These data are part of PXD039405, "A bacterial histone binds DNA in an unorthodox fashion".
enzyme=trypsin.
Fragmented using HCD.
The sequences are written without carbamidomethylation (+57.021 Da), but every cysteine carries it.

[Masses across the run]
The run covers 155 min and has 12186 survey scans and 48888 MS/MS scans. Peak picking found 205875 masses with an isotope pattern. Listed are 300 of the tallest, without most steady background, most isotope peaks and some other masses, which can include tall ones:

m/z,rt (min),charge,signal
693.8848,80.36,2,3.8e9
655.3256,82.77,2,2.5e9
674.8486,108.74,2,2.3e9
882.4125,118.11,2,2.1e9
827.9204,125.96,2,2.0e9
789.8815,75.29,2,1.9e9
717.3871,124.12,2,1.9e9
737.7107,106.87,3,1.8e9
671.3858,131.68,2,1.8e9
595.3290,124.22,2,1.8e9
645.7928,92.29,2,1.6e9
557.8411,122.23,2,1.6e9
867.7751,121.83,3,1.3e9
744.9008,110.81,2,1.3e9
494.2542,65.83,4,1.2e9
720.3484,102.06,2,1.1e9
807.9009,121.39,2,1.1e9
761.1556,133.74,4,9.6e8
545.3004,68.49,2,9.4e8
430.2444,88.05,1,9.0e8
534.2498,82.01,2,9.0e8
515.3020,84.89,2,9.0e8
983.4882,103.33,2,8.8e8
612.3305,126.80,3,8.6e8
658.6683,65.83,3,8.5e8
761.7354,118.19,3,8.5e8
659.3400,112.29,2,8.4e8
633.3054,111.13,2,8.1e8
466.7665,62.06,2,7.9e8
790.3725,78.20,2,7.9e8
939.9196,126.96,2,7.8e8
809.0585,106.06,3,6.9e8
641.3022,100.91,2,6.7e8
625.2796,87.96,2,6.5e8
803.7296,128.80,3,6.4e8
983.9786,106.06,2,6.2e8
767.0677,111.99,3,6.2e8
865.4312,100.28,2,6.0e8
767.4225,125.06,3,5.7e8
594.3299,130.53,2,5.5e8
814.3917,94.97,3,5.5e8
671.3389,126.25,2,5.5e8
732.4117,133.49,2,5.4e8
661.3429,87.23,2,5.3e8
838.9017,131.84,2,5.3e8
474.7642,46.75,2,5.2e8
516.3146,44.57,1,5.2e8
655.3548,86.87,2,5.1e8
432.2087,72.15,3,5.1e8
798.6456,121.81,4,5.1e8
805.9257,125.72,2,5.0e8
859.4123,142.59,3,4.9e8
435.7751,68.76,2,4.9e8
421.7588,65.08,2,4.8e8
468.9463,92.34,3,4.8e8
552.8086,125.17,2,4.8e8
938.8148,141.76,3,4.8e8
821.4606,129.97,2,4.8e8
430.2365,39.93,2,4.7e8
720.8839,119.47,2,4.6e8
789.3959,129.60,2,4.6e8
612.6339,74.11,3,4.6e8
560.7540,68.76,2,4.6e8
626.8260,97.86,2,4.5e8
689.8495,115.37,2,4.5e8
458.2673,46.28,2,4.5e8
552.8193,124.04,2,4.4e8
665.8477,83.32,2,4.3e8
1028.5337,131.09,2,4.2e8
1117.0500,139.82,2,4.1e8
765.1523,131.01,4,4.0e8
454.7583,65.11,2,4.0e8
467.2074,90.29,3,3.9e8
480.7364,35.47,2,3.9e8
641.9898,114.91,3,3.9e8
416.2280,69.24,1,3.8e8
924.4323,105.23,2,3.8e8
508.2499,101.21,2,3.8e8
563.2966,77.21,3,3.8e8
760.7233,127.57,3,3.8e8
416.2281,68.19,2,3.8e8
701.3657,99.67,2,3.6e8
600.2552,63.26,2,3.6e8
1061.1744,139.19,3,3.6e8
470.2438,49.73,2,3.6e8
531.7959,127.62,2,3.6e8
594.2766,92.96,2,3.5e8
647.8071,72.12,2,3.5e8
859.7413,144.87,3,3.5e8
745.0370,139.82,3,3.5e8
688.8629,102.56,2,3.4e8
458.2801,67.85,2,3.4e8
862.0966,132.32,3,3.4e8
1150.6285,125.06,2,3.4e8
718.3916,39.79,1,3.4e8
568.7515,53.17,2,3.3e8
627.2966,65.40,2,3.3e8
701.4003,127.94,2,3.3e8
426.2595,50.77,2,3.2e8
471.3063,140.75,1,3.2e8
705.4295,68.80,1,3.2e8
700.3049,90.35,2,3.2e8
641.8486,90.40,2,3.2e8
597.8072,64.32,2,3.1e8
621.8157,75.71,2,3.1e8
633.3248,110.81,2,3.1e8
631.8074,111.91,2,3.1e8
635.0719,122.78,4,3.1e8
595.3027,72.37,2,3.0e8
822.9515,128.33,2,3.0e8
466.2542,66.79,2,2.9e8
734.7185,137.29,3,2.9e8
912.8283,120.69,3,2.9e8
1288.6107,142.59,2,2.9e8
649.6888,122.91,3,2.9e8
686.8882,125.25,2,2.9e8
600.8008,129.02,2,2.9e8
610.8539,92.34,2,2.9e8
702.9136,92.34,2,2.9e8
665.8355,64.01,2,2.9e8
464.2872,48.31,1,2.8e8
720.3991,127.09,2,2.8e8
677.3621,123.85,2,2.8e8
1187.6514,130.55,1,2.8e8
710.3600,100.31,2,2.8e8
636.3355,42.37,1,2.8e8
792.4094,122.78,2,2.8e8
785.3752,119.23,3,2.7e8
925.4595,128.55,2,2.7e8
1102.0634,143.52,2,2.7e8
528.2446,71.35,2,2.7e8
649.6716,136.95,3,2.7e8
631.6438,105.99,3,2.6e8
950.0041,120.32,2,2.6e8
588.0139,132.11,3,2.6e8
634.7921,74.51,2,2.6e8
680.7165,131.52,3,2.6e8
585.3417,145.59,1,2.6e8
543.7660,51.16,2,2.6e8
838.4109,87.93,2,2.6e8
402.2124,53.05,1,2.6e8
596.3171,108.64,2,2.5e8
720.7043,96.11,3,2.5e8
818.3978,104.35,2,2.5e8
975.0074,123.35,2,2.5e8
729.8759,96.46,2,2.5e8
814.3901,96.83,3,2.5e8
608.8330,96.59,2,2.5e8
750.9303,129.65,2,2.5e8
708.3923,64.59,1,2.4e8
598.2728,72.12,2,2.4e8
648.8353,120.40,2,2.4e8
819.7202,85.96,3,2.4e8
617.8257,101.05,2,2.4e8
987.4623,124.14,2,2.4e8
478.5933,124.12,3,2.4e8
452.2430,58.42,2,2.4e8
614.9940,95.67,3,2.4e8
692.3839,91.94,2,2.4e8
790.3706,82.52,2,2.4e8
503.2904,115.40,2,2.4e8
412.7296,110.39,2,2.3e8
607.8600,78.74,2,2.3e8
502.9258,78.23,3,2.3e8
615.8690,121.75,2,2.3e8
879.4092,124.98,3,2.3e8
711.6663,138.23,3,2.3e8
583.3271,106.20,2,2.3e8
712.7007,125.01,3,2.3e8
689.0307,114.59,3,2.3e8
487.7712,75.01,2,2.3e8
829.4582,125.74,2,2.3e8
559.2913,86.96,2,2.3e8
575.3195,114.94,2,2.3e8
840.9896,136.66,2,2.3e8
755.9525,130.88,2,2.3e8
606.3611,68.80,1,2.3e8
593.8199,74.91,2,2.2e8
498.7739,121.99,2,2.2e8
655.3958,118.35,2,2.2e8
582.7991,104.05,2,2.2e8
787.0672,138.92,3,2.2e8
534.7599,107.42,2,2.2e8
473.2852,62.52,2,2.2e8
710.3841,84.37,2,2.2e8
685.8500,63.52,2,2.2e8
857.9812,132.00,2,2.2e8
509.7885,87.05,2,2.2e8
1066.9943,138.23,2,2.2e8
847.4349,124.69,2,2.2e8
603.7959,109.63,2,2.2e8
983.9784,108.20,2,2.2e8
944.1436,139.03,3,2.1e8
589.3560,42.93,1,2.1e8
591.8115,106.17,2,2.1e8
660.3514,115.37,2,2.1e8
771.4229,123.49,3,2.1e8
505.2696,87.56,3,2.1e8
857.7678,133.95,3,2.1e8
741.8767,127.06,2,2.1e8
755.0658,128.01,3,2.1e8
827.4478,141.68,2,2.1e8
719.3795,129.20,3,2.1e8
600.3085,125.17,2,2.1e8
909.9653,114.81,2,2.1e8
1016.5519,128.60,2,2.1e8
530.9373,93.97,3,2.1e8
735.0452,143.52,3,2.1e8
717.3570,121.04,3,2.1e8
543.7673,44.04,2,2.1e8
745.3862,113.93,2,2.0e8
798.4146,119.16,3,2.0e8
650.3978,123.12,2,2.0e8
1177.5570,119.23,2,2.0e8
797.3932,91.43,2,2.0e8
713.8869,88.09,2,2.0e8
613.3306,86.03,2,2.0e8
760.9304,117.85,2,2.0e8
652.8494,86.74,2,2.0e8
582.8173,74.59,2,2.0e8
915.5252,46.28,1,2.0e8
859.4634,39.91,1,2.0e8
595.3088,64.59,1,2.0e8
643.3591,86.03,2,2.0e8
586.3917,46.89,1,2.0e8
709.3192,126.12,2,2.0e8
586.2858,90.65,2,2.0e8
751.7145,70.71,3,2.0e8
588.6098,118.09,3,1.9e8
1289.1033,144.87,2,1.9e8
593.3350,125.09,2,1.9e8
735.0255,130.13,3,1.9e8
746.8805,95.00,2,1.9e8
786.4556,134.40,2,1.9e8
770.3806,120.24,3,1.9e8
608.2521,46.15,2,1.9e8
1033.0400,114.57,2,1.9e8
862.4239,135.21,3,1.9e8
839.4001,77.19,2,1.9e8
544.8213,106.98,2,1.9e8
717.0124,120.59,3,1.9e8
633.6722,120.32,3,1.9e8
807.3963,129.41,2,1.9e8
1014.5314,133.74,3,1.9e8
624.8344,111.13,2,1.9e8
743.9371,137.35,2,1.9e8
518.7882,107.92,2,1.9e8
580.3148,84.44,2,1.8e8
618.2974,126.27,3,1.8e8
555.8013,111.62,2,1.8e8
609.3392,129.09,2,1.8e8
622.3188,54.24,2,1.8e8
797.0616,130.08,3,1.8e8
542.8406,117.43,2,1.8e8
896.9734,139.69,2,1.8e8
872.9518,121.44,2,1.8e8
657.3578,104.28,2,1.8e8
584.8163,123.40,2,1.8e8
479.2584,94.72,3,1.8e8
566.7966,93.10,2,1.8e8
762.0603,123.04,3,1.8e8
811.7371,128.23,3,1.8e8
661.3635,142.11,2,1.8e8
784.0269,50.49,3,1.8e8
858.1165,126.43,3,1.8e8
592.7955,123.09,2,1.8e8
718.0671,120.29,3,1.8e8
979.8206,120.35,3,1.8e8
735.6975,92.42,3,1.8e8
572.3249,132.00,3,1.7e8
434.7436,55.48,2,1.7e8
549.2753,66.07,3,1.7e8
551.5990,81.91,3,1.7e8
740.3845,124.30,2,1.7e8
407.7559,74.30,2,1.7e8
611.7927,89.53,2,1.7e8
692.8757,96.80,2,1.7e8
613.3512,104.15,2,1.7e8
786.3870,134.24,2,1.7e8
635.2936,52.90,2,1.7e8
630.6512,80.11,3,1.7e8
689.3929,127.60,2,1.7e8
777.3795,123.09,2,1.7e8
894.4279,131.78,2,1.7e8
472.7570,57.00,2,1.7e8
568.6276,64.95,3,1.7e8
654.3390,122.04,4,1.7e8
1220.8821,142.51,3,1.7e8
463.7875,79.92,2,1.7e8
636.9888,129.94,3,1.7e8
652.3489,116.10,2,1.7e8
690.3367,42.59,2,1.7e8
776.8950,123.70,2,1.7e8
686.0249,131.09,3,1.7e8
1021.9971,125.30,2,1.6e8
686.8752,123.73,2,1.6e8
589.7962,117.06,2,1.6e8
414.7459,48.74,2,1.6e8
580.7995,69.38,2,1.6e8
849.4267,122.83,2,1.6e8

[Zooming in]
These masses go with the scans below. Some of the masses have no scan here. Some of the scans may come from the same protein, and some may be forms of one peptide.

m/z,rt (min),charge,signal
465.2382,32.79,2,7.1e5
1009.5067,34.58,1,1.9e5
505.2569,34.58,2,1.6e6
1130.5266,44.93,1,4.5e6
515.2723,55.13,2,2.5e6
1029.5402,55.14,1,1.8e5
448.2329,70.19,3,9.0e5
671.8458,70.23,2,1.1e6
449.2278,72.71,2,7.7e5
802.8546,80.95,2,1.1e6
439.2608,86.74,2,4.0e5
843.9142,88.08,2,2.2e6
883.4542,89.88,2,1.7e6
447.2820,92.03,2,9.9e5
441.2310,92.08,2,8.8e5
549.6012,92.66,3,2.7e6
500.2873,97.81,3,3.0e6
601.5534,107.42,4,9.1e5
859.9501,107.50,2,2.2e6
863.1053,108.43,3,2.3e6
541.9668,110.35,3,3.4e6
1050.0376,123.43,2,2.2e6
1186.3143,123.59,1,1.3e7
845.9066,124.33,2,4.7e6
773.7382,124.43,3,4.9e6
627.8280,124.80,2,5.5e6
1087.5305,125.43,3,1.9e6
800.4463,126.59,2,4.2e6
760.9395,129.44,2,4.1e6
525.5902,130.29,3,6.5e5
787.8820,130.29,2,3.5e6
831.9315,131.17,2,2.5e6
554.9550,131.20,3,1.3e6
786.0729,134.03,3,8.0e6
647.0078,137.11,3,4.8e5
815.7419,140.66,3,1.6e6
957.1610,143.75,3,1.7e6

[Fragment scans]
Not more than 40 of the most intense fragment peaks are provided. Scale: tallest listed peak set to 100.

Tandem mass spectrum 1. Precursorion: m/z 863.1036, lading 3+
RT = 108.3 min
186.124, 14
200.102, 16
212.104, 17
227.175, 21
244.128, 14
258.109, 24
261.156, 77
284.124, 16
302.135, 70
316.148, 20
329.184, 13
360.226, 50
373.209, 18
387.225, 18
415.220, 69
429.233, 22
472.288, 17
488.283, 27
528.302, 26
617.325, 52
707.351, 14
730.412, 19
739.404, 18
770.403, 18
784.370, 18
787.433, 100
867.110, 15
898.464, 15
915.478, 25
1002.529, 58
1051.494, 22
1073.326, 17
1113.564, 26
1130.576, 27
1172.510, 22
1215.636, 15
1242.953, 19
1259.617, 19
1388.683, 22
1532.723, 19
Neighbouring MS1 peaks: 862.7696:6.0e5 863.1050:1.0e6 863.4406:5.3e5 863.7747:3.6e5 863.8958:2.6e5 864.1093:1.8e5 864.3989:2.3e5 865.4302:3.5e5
Leading candidate: VSDLIQTVAQGSQEQSQGIEQVNK picked at isotope +1 [0.60] / VSDLIQTVAQGSQ[Deamidated]EQSQGIEQVNK [0.35]
Either deamidation, or the instrument picked a heavier isotope.
From: Chemotaxis protein (Bd0121, Q6MRG4)
Assignments (top candidate):
AQ internal	200.10
LI internal	227.18
y2-NH3	244.13
QE internal	258.11
y2	261.16
b3-H2O	284.12
b3	302.14
SDL internal	316.15
QTV internal	329.18
y3	360.23
a4	387.23
b4	415.22
SDLI internal	429.23
y4	488.28
b5	528.30
y5	617.33
y6	730.41
b7-H2O	739.40
y7-NH3	770.40
y7	787.43
y8-NH3	898.46
y8	915.48
y9	1002.53
y10-NH3	1113.56
y10	1130.58
y11	1259.62

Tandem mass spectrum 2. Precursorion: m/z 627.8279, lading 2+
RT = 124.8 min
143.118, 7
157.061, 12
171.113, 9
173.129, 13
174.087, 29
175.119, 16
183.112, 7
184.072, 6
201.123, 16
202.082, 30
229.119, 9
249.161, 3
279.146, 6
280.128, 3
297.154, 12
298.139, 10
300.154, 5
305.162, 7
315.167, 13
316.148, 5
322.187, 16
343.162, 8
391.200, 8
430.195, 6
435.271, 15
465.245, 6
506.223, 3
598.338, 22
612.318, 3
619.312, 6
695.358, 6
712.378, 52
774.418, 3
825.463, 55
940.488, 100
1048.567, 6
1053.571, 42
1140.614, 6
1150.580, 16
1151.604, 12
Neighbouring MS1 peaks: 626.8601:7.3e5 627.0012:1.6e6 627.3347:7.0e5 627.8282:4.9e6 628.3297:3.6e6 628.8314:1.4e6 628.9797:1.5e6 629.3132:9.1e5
Leading candidate: NSLDLNYIFR [0.99]
From: Cholesterol oxidase (choA, Q6MPV4)
Assignments:
SL-CO internal	173.13
a2	174.09
y1	175.12
SL-H2O internal	183.11
b2-H2O	184.07
SL internal	201.12
b2	202.08
LD internal	229.12
b3-H2O	297.15
b3-NH3	298.14
y2-NH3	305.16
b3	315.17
SLD internal	316.15
y2	322.19
DLN internal	343.16
LNY internal	391.20
b4	430.20
y3	435.27
DLNY internal	506.22
y4	598.34
precursor-NH3(2+)	619.31
y5-NH3	695.36
y5	712.38
y6	825.46
y7	940.49
y8	1053.57
y9	1140.61

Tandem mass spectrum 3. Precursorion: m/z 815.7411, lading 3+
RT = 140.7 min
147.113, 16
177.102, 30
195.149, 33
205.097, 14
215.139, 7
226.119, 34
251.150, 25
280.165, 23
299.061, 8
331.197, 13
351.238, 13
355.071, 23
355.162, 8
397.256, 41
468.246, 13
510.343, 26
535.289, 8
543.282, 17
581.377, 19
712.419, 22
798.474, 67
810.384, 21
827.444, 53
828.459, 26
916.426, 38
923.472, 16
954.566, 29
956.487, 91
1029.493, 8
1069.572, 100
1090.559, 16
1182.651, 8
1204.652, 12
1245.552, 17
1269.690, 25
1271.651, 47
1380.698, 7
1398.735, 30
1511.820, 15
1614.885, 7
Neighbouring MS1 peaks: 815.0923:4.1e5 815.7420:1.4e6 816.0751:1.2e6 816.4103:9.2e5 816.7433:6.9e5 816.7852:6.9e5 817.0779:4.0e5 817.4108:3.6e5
Leading candidate: GFGGPQGTMTIESIIEDMALHLK [0.99]
From: Xanthine dehydrogenase, C-terminal subunit (xdhB, Q6MJY2)
Assignments:
y1	147.11
a2	177.10
b2	205.10
TI internal	215.14
PQ internal	226.12
LH internal	251.15
y3	397.26
y4	510.34
y9(2+)	535.29
y5	581.38
y6	712.42
y7	827.44
y8	956.49
y9	1069.57
y10	1182.65
b13-H2O	1245.55
y11	1269.69
y12	1398.74
y13	1511.82

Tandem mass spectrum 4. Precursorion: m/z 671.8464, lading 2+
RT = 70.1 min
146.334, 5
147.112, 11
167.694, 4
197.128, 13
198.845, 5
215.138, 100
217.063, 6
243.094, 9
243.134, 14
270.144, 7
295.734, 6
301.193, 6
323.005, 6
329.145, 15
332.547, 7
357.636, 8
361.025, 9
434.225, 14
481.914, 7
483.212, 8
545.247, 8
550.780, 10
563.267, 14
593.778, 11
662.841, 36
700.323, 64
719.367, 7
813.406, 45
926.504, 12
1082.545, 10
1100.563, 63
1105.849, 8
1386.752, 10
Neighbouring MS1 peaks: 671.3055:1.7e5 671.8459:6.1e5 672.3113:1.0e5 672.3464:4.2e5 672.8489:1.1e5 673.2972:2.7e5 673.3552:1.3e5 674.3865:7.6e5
Leading candidate: EISSLIHEASEK [0.99]
From: Chemotaxis protein (Bd0121, Q6MRG4)
Assignments:
y1	147.11
a2	215.14
b2	243.13
y4	434.23
y5-H2O	545.25
y10(2+)	550.78
y5	563.27
precursor-H2O(2+)	662.84
y6	700.32
y7	813.41
y8	926.50
y10-H2O	1082.55
y10	1100.56

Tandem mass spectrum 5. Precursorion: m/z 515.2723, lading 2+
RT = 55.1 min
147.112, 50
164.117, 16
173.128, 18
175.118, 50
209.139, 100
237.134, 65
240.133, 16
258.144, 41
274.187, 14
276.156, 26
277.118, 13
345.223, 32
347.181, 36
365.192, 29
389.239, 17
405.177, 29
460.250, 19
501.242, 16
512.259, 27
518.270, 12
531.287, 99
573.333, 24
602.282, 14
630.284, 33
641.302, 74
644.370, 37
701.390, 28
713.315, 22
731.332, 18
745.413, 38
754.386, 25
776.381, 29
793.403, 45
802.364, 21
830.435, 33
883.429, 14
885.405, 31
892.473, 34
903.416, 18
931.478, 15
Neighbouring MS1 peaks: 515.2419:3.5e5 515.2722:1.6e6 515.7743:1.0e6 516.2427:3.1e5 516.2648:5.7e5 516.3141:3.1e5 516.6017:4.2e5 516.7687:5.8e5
Leading candidate: HVQFEIEK [0.99]
From: Xanthine dehydrogenase, C-terminal subunit (xdhB, Q6MJY2)
Assignments:
y1	147.11
a2	209.14
b2	237.13
y2-H2O	258.14
y2	276.16
FE internal	277.12
b3-H2O	347.18
b3	365.19
y3	389.24
QFE internal	405.18
b4	512.26
b5	641.30
b6	754.39
y6-NH3	776.38
y6	793.40
b7	883.43
y7	892.47

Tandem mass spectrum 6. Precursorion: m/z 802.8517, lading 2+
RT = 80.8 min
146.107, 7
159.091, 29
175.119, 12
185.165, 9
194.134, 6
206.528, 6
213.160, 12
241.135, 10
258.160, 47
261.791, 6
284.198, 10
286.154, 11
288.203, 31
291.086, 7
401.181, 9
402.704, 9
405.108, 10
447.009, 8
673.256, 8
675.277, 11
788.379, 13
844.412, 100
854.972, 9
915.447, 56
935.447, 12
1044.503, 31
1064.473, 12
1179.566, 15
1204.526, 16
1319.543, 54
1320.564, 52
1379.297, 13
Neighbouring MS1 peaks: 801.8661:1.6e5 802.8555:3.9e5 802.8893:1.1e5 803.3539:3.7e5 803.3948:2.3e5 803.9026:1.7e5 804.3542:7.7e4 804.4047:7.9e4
Leading candidate: WVDCEAPSQEDLR [0.99]
From: Magnesium and cobalt transport protein (corA, Q6MP36)
Assignments:
immonium W	159.09
y1	175.12
a2	258.16
b2	286.15
y2	288.20
b3	401.18
DCE internal	405.11
y7	844.41
y8	915.45
y9	1044.50
y10	1204.53
y11	1319.54

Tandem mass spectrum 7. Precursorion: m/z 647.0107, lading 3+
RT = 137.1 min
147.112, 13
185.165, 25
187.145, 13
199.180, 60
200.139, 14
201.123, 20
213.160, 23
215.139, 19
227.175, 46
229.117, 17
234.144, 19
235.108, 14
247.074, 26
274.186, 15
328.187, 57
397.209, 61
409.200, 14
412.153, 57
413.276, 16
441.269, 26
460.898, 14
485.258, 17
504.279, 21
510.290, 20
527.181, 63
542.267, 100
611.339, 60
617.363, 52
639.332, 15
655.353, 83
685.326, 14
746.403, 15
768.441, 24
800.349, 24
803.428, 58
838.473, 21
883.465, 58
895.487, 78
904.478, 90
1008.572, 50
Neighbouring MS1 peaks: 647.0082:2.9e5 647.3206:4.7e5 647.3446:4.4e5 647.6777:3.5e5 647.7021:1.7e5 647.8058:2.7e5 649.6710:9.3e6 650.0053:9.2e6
Leading candidate: ILEEMDSLLGNITIYSK [0.95]
From: Chemotaxis protein (Bd0121, Q6MRG4)
Assignments:
y1	147.11
a2	199.18
b2	227.18
y2	234.14
y3	397.21
b4	485.26
y4	510.29
y5	611.34
b7-H2O	800.35
y7	838.47
y8	895.49
y9	1008.57

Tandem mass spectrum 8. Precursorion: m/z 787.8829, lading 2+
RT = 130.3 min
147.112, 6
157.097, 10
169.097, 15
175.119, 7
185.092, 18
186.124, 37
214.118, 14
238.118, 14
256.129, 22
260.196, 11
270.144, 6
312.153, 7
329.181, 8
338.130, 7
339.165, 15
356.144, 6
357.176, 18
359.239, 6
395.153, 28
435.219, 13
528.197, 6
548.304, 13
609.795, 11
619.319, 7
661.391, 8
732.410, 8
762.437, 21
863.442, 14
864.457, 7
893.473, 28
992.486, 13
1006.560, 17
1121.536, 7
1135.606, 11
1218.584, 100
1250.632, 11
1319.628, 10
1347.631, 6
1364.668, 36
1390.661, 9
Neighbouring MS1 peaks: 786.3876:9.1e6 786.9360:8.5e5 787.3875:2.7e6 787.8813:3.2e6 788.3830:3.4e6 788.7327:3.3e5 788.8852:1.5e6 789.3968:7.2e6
Leading candidate: SPATPEEMLMEIAR [0.99]
From: Xanthine dehydrogenase, C-terminal subunit (xdhB, Q6MJY2)
Assignments:
a2	157.10
PA internal	169.10
y1	175.12
b2	185.09
b3-H2O	238.12
b3	256.13
PAT internal	270.14
a4	329.18
b4-H2O	339.17
PEE internal	356.14
b4	357.18
y3	359.24
y10(2+)	609.80
y5	619.32
y6	732.41
y7	863.44
y8	992.49
y9	1121.54
y10	1218.58
y11	1319.63
y12	1390.66

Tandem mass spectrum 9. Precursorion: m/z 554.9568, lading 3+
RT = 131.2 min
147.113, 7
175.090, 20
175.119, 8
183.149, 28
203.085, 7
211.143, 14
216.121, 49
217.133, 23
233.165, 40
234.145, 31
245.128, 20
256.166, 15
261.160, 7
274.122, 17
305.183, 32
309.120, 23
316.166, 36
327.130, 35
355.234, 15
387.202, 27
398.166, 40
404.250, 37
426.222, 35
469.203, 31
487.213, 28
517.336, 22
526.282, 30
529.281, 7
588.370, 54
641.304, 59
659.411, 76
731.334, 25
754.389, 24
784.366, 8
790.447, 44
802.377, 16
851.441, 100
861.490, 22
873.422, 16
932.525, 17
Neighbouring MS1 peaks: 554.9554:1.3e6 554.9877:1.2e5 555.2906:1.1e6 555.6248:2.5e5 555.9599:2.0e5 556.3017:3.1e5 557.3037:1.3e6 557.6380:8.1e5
Leading candidate: ESQAAPFAAMAALVASK [0.99]
From: Xanthine dehydrogenase, C-terminal subunit (xdhB, Q6MJY2)
Assignments:
y1	147.11
AM-CO internal	175.09
AM internal	203.09
PF-CO internal	217.13
y2	234.15
PF internal	245.13
AAL internal	256.17
AAM internal	274.12
y3	305.18
APF internal	316.17
b3-H2O	327.13
AALV internal	355.23
AAPF internal	387.20
b4-H2O	398.17
y4	404.25
b5-H2O	469.20
b5	487.21
y5	517.34
y6	588.37
y7	659.41
b7	731.33
b8-H2O	784.37
y8	790.45
b8	802.38
y9	861.49
b9	873.42
y10	932.53

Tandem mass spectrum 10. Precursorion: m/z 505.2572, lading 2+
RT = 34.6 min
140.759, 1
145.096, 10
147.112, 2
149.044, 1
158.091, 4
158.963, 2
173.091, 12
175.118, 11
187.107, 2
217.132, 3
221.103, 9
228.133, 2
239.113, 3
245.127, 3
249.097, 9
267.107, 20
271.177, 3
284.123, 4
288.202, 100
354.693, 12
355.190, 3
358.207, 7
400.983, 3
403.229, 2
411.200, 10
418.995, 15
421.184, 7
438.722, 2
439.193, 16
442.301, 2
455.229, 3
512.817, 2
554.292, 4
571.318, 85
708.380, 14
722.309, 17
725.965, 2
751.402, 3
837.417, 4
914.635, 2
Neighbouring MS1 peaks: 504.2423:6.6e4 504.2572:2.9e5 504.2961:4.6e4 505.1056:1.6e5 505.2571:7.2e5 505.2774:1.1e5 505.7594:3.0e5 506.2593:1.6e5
Leading candidate: TAEHPADIR [0.99]
From: Cholesterol oxidase (choA, Q6MPV4)
Assignments:
a2	145.10
y1-NH3	158.09
b2	173.09
y1	175.12
EH-CO internal	239.11
EH-H2O internal	249.10
EH internal	267.11
y2-NH3	271.18
b3-H2O	284.12
y2	288.20
y6(2+)	354.69
y3	403.23
a4	411.20
b4-H2O	421.18
b4	439.19
y5-NH3	554.29
y5	571.32
y6	708.38
b7	722.31
y7	837.42

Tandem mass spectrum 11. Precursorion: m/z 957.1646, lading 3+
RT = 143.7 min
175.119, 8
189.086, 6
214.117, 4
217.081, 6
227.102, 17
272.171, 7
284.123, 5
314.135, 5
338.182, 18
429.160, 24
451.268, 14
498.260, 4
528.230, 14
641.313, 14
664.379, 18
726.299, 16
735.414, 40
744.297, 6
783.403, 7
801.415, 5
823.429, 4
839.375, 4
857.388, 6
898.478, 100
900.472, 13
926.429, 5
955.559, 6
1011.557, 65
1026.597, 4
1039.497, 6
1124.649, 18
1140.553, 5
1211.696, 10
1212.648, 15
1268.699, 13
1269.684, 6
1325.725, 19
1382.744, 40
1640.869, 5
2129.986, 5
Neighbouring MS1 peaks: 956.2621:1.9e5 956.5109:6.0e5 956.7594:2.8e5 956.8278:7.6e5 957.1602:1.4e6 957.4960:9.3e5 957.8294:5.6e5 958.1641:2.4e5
Leading candidate: DTPESDVLSLTASGLGGGSLIYANVLYR picked at isotope +1 [0.99]
From: Cholesterol oxidase (choA, Q6MPV4)
Assignments:
y1	175.12
a2	189.09
NV internal	214.12
b2	217.08
PE internal	227.10
b3	314.14
y2	338.18
PESD internal	429.16
y3	451.27
PESDV internal	528.23
PESDVL internal	641.31
y5	664.38
b7-H2O	726.30
y6	735.41
b8-H2O	839.38
b8	857.39
y7	898.48
y8	1011.56
b10-H2O	1039.50
y9	1124.65
y11	1268.70
y12	1325.73
y13	1382.74

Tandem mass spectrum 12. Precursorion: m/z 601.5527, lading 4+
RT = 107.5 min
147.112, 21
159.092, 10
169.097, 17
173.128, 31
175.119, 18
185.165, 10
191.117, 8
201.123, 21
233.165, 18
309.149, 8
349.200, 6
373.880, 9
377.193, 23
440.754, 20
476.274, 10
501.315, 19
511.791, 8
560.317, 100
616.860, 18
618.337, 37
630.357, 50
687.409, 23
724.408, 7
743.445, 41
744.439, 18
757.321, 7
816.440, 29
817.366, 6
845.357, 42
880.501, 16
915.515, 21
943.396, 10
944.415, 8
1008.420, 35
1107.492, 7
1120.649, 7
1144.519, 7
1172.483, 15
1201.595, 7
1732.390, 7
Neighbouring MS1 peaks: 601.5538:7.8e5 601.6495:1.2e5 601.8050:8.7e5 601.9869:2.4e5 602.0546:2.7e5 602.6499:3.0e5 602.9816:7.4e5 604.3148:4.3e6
Leading candidate: AM[Oxidation]FHVDGAYYLPAAHIEGAVVR [0.99]
From: Xanthine dehydrogenase, C-terminal subunit (xdhB, Q6MJY2)
Assignments:
PA internal	169.10
y1	175.12
y11(3+)	373.88
PAAH internal	377.19
y8(2+)	440.75
y9(2+)	476.27
y5	501.32
y10(2+)	511.79
y11(2+)	560.32
y12(2+)	616.86
y6	630.36
y7	743.45
a8	817.37
b8	845.36
y8	880.50
b9	1008.42
b10-CH4SO	1107.49

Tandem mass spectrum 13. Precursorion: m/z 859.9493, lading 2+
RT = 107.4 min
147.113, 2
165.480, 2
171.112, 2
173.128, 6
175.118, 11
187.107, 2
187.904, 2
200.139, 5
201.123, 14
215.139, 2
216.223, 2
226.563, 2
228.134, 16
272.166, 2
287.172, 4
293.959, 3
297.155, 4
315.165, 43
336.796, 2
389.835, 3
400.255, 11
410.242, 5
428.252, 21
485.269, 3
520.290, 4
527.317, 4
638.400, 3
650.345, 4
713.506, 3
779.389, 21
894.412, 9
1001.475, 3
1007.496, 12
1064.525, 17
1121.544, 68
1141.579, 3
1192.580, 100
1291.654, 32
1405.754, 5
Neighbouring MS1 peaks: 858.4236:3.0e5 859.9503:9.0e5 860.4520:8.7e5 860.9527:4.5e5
Leading candidate: SLNLVAGGLDESSSTIR [0.99]
From: Chemotaxis protein (Bd0121, Q6MRG4)
Assignments:
VA internal	171.11
a2	173.13
y1	175.12
LN-CO internal	200.14
b2	201.12
TI internal	215.14
LN internal	228.13
a3	287.17
b3-H2O	297.16
b3	315.17
a4	400.26
b4-H2O	410.24
b4	428.25
b5	527.32
y6	650.35
y7	779.39
y8	894.41
y9	1007.50
y10	1064.53
y11	1121.54
y12	1192.58
y13	1291.65

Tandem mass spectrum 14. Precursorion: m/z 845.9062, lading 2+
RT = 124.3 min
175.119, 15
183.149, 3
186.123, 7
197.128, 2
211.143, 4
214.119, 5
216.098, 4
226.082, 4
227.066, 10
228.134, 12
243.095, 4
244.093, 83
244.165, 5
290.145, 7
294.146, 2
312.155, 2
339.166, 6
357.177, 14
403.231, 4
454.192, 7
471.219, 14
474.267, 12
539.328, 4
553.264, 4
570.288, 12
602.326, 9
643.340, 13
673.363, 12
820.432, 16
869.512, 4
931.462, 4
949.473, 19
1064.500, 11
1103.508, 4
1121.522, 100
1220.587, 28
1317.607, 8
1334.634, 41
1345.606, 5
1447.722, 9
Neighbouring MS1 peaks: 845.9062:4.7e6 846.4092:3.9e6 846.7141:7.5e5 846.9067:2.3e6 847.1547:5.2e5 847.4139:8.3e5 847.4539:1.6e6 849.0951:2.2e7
Leading candidate: DQINVGDEFAQAIDR [0.99]
From: Cholesterol oxidase (choA, Q6MPV4)
Assignments:
y1	175.12
NV-CO internal	186.12
NV internal	214.12
a2	216.10
b2-H2O	226.08
b2-NH3	227.07
IN internal	228.13
b2	244.09
y2	290.15
b3-H2O	339.17
b3	357.18
y3	403.23
b4-NH3	454.19
b4	471.22
y4	474.27
b5-NH3	553.26
b5	570.29
y5	602.33
y6	673.36
y7	820.43
y8-H2O	931.46
y8	949.47
y9	1064.50
y10-H2O	1103.51
y10	1121.52
y11	1220.59
y12-NH3	1317.61
y12	1334.63
y13	1447.72

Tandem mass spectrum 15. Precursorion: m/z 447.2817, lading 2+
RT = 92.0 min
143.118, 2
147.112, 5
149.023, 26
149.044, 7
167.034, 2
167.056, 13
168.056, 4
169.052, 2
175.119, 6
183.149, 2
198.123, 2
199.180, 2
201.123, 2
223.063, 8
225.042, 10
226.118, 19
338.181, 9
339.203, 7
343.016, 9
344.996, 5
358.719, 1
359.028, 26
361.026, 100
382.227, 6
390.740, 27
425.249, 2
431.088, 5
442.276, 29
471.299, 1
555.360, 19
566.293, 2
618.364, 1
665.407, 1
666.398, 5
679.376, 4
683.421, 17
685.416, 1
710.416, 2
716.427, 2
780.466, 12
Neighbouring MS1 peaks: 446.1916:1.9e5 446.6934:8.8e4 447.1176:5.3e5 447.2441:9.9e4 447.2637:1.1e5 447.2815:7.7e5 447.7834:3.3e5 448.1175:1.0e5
Leading candidate: IPQLPGIR [0.99]
From: Cholesterol oxidase (choA, Q6MPV4)
Assignments:
y1	175.12
a2	183.15
b3	339.20
y7-NH3(2+)	382.23
y7(2+)	390.74
y4-NH3	425.25
y4	442.28
y5	555.36
y6-NH3	666.40
y6	683.42
y7	780.47

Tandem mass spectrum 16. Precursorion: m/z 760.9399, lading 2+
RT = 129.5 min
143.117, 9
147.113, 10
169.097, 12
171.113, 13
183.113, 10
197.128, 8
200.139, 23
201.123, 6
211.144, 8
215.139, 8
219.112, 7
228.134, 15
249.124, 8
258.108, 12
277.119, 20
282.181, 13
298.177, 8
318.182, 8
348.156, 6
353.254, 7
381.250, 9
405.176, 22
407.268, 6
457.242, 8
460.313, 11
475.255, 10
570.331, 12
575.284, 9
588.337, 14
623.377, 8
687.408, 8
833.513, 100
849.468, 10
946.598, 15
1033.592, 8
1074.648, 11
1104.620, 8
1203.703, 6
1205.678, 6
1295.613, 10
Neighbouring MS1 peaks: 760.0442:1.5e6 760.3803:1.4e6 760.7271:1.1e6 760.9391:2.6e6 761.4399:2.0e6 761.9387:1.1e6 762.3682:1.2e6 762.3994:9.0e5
Leading candidate: VAFEQLPLYTLVK [0.50] / VAFEQIPLYTLVK [0.50]
The I/L forms fit the peaks equally well.
From: Magnesium and cobalt transport protein (corA, Q6MP36)
Assignments (top candidate):
a2	143.12
y1	147.11
b2	171.11
b3	318.18
AFE internal	348.16
FEQ internal	405.18
y4	460.31
PLYT internal	475.26
b5	575.28
PLYTL internal	588.34
y5	623.38
PLYTLV internal	687.41
y7	833.51
y8	946.60
y9	1074.65
y10	1203.70

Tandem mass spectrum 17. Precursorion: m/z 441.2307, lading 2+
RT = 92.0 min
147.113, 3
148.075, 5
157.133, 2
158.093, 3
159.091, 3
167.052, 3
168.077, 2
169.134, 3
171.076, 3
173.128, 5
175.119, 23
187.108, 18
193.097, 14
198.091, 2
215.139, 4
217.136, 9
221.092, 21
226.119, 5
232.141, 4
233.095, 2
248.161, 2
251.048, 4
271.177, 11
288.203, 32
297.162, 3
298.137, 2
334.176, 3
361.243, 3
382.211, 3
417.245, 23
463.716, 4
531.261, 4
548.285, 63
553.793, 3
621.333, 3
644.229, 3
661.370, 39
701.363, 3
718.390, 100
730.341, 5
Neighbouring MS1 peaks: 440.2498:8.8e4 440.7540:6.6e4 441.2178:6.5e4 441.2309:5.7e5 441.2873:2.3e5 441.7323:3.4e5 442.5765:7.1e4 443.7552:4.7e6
Leading candidate: YGLMELR [0.99]
From: Cholesterol oxidase (choA, Q6MPV4)
Assignments:
y1-NH3	158.09
y1	175.12
a2	193.10
b2	221.09
y2-NH3	271.18
y2	288.20
b3	334.18
y3	417.25
y4-NH3	531.26
y4	548.29
y5	661.37
y6-NH3	701.36
y6	718.39

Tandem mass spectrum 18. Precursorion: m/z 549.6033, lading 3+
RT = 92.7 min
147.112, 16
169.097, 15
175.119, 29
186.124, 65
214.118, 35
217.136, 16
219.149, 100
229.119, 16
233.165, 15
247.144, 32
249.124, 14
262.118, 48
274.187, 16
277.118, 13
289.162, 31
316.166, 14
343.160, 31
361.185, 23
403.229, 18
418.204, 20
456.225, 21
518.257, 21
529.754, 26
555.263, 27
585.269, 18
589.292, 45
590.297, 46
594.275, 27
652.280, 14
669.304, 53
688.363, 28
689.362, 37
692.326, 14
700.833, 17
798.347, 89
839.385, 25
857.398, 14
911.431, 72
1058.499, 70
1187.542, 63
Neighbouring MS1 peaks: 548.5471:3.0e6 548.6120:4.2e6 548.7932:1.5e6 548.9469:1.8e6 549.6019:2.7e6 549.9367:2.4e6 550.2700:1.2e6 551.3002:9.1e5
Leading candidate: VFNVEFIENHENR [0.99]
From: Xanthine dehydrogenase, C-terminal subunit (xdhB, Q6MJY2)
Assignments:
y1	175.12
NV-CO internal	186.12
NV internal	214.12
a2	219.15
VE internal	229.12
b2	247.14
EF-CO internal	249.12
FN internal	262.12
EF internal	277.12
y2	289.16
NVE internal	343.16
b3	361.19
y3	418.20
y7(2+)	456.23
y8(2+)	529.75
y4	555.26
y9-H2O(2+)	585.27
b5	589.29
y9(2+)	594.28
y5-NH3	652.28
y5	669.30
y11(2+)	700.83
y6	798.35
y7	911.43
y8	1058.50
y9	1187.54

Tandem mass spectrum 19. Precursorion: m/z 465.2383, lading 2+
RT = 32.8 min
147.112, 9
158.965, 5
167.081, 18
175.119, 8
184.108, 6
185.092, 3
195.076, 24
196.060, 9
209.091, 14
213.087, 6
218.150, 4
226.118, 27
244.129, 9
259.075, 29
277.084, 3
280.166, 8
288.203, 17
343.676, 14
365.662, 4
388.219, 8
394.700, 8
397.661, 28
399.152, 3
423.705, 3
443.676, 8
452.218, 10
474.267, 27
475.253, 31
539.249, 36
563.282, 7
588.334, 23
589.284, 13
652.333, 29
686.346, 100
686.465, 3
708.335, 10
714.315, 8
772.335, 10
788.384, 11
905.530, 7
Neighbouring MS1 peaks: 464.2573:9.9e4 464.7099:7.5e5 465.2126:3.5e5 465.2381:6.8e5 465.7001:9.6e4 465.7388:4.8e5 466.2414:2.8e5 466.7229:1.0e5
Leading candidate: DKPDGEIR [0.85]
From: Cholesterol oxidase (choA, Q6MPV4)
Assignments:
y1	175.12
b2-H2O	226.12
b2	244.13
y2	288.20
y6(2+)	343.68
PDGE internal	399.15
y4	474.27
y6	686.35

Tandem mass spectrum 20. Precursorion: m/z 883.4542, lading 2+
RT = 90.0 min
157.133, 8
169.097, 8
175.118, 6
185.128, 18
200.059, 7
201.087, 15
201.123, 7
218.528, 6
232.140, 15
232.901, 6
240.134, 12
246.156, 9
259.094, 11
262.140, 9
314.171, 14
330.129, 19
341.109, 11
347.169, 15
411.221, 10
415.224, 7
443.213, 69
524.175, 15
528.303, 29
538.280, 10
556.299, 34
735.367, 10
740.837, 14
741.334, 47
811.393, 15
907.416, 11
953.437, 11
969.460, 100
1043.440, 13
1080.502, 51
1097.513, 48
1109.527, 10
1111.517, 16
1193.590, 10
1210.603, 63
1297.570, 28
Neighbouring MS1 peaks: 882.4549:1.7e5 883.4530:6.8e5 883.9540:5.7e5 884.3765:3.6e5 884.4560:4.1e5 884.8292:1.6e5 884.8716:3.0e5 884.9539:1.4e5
Leading candidate: LAEEILQGTSNAQYTK [0.99]
From: Chemotaxis protein (Bd0121, Q6MRG4)
Assignments:
a2	157.13
b2	185.13
AE internal	201.09
EE internal	259.09
b3	314.17
AEE internal	330.13
y3	411.22
b4	443.21
a5	528.30
b5	556.30
y7	811.39
y9	969.46
y10-NH3	1080.50
y10	1097.51
y11	1210.60

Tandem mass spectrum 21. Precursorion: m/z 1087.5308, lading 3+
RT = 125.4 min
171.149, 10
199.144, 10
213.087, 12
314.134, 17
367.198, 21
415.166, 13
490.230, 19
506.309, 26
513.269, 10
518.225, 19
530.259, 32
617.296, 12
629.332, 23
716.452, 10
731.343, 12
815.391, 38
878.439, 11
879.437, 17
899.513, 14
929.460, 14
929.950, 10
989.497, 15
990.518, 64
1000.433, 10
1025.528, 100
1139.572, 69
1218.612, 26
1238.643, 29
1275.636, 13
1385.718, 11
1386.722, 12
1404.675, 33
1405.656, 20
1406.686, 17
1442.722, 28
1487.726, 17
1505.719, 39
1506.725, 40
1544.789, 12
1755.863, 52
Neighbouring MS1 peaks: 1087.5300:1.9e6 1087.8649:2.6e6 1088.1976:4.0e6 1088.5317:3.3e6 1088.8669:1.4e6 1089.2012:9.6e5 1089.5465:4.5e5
Leading candidate: VVAVHPLGGCPMGETPDTGFVNPLGEVYGYK [0.99]
From: Cholesterol oxidase (choA, Q6MPV4)
Assignments:
a2	171.15
b2	199.14
PD internal	213.09
TPD internal	314.13
y3	367.20
PMGE internal	415.17
b5	506.31
y9(2+)	513.27
PDTGF internal	518.23
y4	530.26
PDTGFV internal	617.30
y5	629.33
b7	716.45
y7	815.39
y16(2+)	878.44
b10	990.52
y9	1025.53
y10	1139.57
b12	1218.61
y11	1238.64
b13	1275.64
y12	1385.72
y12+i	1386.72
b14	1404.68
y13	1442.72
b15-H2O	1487.73
b15	1505.72
b15+i	1506.73
y16	1755.86

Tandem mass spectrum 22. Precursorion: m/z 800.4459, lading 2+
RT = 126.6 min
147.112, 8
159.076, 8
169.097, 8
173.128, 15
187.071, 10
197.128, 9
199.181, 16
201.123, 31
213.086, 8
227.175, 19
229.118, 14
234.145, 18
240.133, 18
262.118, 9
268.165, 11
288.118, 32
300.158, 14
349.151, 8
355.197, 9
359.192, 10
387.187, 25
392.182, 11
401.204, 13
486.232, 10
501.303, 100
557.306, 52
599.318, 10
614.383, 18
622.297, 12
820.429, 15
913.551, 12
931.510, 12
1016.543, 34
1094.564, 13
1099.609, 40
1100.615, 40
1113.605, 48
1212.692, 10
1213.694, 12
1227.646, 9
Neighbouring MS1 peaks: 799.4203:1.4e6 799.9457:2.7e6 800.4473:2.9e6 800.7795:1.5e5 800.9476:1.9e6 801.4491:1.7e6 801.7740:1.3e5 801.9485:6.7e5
Leading candidate: VTGEIGEIWLPAVSK picked at isotope +1 [0.99]
From: Chemotaxis protein (Bd0121, Q6MRG4)
Assignments:
y1	147.11
a2	173.13
b2	201.12
y2	234.15
b3-H2O	240.13
PAV internal	268.17
TGE internal	288.12
GEI internal	300.16
PAVS internal	355.20
a4	359.19
b4	387.19
TGEI internal	401.20
GEIW internal	486.23
y5	501.30
y6	614.38
y8	913.55
y10	1099.61
y10+i	1100.62
y11	1212.69
y11+i	1213.69

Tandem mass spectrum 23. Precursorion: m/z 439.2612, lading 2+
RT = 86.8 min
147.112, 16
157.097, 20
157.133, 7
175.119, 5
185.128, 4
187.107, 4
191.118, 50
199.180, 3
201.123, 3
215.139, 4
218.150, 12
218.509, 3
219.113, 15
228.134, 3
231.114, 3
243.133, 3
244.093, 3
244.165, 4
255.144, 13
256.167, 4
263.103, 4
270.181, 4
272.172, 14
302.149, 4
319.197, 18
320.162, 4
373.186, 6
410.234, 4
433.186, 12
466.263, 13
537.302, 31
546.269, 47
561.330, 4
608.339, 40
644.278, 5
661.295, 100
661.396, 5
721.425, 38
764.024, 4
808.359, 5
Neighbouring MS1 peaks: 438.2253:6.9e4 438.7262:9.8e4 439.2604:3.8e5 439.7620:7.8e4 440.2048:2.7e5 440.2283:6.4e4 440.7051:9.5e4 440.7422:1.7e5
Leading candidate: GVLAAFTAK [0.99]
From: Xanthine dehydrogenase, C-terminal subunit (xdhB, Q6MJY2)
Assignments:
y1	147.11
b2	157.10
y2-NH3	201.12
y2	218.15
LAA internal	256.17
b3	270.18
AFT-H2O internal	302.15
y3	319.20
AFT internal	320.16
y4	466.26
y5	537.30
y6	608.34
y7	721.43

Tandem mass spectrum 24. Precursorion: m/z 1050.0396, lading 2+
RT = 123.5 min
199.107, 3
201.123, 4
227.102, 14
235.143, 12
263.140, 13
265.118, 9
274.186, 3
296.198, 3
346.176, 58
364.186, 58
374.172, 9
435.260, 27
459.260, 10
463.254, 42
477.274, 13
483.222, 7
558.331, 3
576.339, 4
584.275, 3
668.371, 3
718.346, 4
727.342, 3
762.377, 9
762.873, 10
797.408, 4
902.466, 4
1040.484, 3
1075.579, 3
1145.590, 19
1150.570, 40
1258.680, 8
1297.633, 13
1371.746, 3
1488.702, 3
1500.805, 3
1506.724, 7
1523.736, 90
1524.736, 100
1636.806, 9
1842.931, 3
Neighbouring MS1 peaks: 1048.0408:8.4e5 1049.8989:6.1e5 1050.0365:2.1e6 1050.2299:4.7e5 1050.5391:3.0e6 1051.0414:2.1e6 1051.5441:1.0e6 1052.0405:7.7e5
Leading candidate: VTYVIPEFPQQETTFTAK [0.90]
From: Cholesterol oxidase (choA, Q6MPV4)
Assignments:
PE-CO internal	199.11
b2	201.12
PE internal	227.10
YV-CO internal	235.14
YV internal	263.14
TY internal	265.12
b3-H2O	346.18
b3	364.19
PEF internal	374.17
a4	435.26
b4	463.25
PQQE internal	483.22
b5-H2O	558.33
b5	576.34
y6	668.37
PEFPQQ internal	727.34
y13(2+)	762.38
y13(2+)+i	762.87
y7	797.41
y10	1150.57
y11	1297.63
y13-NH3	1506.72
y13	1523.74
y13+i	1524.74
y14	1636.81

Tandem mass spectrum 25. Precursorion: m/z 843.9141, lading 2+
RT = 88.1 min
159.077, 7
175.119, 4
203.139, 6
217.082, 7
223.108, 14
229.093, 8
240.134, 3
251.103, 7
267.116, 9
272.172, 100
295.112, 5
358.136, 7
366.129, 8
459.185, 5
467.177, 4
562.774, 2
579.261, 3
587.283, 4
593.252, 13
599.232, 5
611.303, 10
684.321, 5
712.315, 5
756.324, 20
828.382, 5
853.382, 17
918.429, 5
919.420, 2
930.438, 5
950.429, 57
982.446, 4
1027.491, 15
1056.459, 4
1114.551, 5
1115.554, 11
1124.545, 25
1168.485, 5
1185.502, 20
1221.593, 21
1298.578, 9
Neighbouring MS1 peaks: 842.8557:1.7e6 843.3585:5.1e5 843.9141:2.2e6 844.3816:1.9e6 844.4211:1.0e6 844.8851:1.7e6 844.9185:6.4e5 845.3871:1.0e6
Leading candidate: NNETKPENEEIVSAI [0.99]
From: Chemotaxis protein (Bd0121, Q6MRG4)
Assignments:
y2	203.14
b2	229.09
b3	358.14
b4	459.19
b5	587.28
b10(2+)	593.25
b6	684.32
b9	1056.46
b10-NH3	1168.49
b10	1185.50
b11	1298.58

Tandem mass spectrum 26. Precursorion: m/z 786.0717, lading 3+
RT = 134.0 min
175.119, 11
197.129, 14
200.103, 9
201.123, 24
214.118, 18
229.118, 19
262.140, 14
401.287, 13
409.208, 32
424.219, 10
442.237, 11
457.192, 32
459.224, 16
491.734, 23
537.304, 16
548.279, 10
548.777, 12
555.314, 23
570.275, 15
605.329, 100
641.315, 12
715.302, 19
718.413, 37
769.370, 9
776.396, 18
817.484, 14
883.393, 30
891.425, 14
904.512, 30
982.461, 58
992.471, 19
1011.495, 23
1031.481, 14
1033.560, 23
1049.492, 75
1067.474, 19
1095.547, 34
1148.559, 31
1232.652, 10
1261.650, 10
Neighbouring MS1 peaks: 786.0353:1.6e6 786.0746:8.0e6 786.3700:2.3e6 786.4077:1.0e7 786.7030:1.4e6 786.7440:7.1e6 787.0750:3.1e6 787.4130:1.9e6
Leading candidate: IGHYDEPAVLLVGTDMEDLLR [0.90]
From: Xanthine dehydrogenase, C-terminal subunit (xdhB, Q6MJY2)
Assignments:
y1	175.12
DL-CO internal	201.12
DL internal	229.12
y3	401.29
b9(2+)	491.73
b10(2+)	548.28
b10(2+)+i	548.78
b6	715.30
y6	776.40
b8	883.39
y7	891.43
b9	982.46
y8	992.47
y9-H2O	1031.48
y9	1049.49
b10	1095.55
y10	1148.56
y11	1261.65

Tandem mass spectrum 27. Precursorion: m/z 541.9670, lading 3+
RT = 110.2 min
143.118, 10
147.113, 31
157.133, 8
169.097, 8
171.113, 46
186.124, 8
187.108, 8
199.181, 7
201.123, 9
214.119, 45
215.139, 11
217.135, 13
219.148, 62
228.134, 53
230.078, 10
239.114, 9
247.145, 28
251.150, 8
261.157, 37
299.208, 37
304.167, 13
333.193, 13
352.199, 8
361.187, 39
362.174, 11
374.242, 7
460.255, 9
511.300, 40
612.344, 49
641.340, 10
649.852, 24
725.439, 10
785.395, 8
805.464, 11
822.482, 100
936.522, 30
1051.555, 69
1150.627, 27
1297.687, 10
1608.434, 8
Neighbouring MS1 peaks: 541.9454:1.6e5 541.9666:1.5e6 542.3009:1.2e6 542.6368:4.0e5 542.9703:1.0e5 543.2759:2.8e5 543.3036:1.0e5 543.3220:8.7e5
Leading candidate: IGGVFVDNPLTHLNK [0.99]
From: Cholesterol oxidase (choA, Q6MPV4)
Assignments:
a2	143.12
y1	147.11
b2	171.11
GGV internal	214.12
LT internal	215.14
VF-CO internal	219.15
b3	228.13
DN internal	230.08
TH internal	239.11
VF internal	247.15
HL internal	251.15
y2	261.16
GVF internal	304.17
LTH internal	352.20
GGVF internal	361.19
y3	374.24
y8-NH3(2+)	460.26
y4	511.30
y5	612.34
y6	725.44
b8-NH3	785.40
y7-NH3	805.46
y7	822.48
y8	936.52
y9	1051.56
y10	1150.63
y11	1297.69

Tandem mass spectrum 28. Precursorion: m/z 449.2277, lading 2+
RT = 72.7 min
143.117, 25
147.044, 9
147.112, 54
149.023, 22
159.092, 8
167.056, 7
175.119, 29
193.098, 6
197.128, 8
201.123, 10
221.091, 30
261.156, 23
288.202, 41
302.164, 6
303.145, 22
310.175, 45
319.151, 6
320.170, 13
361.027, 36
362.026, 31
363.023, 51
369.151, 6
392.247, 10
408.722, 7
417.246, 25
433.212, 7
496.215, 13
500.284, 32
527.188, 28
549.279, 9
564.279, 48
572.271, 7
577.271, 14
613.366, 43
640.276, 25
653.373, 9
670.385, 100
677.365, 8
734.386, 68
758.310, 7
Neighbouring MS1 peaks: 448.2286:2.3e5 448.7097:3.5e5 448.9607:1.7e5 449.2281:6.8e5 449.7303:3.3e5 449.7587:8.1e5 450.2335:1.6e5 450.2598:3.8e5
Against scan 17, this peptide measures about 15.99 Da heavier. Shared peaks include that scan's b2, y1, y2 and y3. Shifted by that mass: scan 17's y4 to 564.28, y5 to 677.37, y6 to 734.39.
Leading candidate: YGLM[Oxidation]ELR [0.99]
From: Cholesterol oxidase (choA, Q6MPV4)
Assignments:
y1	175.12
a2	193.10
b2	221.09
y2	288.20
y3	417.25
y4-CH4SO	500.28
y4	564.28
y5-CH4SO	613.37
y6-CH4SO	670.39
y5	677.37
y6	734.39

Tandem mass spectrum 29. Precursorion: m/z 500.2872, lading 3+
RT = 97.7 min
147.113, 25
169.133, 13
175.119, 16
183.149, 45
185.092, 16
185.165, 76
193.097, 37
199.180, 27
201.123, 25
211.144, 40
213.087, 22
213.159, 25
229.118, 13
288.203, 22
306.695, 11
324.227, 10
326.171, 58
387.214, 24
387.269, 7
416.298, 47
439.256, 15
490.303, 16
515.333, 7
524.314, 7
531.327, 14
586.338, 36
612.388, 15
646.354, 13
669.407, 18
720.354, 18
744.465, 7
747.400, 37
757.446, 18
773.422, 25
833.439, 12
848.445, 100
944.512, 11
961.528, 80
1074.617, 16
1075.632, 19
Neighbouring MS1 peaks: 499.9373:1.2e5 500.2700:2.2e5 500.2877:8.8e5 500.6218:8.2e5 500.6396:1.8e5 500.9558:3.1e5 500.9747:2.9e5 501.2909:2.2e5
Leading candidate: VLDPLLTTDDLRK [0.99]
From: Chemotaxis protein (Bd0121, Q6MRG4)
Assignments:
y1	147.11
PL-CO internal	183.15
DP-CO internal	185.09
a2	185.17
LD-CO internal	201.12
PL internal	211.14
DP internal	213.09
b2	213.16
LD internal	229.12
PLL internal	324.23
LDP internal	326.17
y3	416.30
LDPL internal	439.26
y4	531.33
y10(2+)	586.34
y5	646.35
y6	747.40
y7	848.45
y8-NH3	944.51
y8	961.53
y9	1074.62

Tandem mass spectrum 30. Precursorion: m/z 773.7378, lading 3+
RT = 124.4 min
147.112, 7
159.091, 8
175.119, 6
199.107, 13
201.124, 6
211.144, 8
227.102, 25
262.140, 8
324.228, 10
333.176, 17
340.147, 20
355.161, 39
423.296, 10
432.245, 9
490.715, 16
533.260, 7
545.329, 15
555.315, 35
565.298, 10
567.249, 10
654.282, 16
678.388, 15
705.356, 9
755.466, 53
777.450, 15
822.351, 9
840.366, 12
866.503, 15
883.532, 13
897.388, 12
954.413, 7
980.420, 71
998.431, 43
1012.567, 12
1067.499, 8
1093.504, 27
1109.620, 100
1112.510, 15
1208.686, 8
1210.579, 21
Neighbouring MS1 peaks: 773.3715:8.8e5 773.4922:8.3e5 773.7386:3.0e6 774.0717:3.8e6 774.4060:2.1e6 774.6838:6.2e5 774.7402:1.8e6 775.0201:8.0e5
Leading candidate: DLSHNSWGTIVPEQPILVADK [0.99]
From: Xanthine dehydrogenase, C-terminal subunit (xdhB, Q6MJY2)
Assignments:
y1	147.11
immonium W	159.09
PE-CO internal	199.11
a2	201.12
PI internal	211.14
PE internal	227.10
y2	262.14
PIL internal	324.23
y3	333.18
PEQ internal	355.16
PILV internal	423.30
y4	432.25
b9-H2O(2+)	490.72
y5	545.33
y10(2+)	555.32
PEQPI internal	565.30
b5	567.25
b6	654.28
y7	755.47
b7-H2O	822.35
b7	840.37
y8-NH3	866.50
y8	883.53
b8	897.39
b9-H2O	980.42
b9	998.43
y9	1012.57
b10-H2O	1093.50
y10	1109.62
y11	1208.69
b11	1210.58

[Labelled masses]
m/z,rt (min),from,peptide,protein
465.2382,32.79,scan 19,DKPDGEIR,choA
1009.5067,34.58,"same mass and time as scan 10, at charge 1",TAEHPADIR,choA
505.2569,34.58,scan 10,TAEHPADIR,choA
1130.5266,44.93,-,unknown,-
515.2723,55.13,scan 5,HVQFEIEK,xdhB
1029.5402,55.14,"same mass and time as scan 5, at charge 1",HVQFEIEK,xdhB
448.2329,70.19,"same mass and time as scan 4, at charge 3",EISSLIHEASEK,Chemotaxis protein (Q6MRG4)
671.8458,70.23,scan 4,EISSLIHEASEK,Chemotaxis protein (Q6MRG4)
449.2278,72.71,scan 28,YGLM[Oxidation]ELR,choA
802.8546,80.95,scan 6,WVDCEAPSQEDLR,corA
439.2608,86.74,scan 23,GVLAAFTAK,xdhB
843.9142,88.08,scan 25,NNETKPENEEIVSAI,Chemotaxis protein (Q6MRG4)
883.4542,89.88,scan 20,LAEEILQGTSNAQYTK,Chemotaxis protein (Q6MRG4)
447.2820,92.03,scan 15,IPQLPGIR,choA
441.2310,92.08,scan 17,YGLMELR,choA
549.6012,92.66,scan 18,VFNVEFIENHENR,xdhB
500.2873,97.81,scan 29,VLDPLLTTDDLRK,Chemotaxis protein (Q6MRG4)
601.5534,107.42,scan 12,AM[Oxidation]FHVDGAYYLPAAHIEGAVVR,xdhB
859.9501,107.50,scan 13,SLNLVAGGLDESSSTIR,Chemotaxis protein (Q6MRG4)
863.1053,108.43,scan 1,VSDLIQTVAQGSQEQSQGIEQVNK picked at isotope +1 (uncertain),Chemotaxis protein (Q6MRG4)
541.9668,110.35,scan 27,IGGVFVDNPLTHLNK,choA
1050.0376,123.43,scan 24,VTYVIPEFPQQETTFTAK,choA
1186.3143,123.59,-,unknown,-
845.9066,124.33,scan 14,DQINVGDEFAQAIDR,choA
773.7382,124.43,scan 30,DLSHNSWGTIVPEQPILVADK,xdhB
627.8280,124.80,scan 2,NSLDLNYIFR,choA
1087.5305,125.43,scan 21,VVAVHPLGGCPMGETPDTGFVNPLGEVYGYK,choA
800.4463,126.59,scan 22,VTGEIGEIWLPAVSK picked at isotope +1,Chemotaxis protein (Q6MRG4)
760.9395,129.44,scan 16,VAFEQLPLYTLVK (I or L uncertain),corA
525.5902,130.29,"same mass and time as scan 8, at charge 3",SPATPEEMLMEIAR,xdhB
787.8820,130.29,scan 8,SPATPEEMLMEIAR,xdhB
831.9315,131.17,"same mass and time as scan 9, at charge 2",ESQAAPFAAMAALVASK,xdhB
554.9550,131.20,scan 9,ESQAAPFAAMAALVASK,xdhB
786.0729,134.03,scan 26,IGHYDEPAVLLVGTDMEDLLR,xdhB
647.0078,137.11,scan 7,ILEEMDSLLGNITIYSK,Chemotaxis protein (Q6MRG4)
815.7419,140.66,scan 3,GFGGPQGTMTIESIIEDMALHLK,xdhB
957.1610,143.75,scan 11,DTPESDVLSLTASGLGGGSLIYANVLYR picked at isotope +1,choA

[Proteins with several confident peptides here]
- Scans 1, 4, 7, 13, 20, 22, 25 and 29: 8 peptides of Chemotaxis protein (Bd0121, Q6MRG4). These scans cover residues 38-52, 82-111, 141-156, 215-231, 369-380, 405-428 and 481-495 of its 495 residues.
- Scans 2, 10, 11, 14, 15, 17, 19, 21, 24, 27 and 28: 10 peptides of Cholesterol oxidase (choA, Q6MPV4). These scans cover residues 64-98, 213-222, 228-236, 253-270, 368-375, 399-413, 429-436 and 470-515 of its 562 residues.
- Scans 3, 5, 8, 9, 12, 18, 23, 26 and 30: 9 peptides of Xanthine dehydrogenase, C-terminal subunit (xdhB, Q6MJY2). These scans cover residues 60-110, 114-121, 231-247, 310-331, 342-364, 707-719 and 760-773 of its 775 residues.
- Scans 6 and 16: 2 peptides of Magnesium and cobalt transport protein (corA, Q6MP36). These scans cover residues 13-25 and 109-121 of its 308 residues.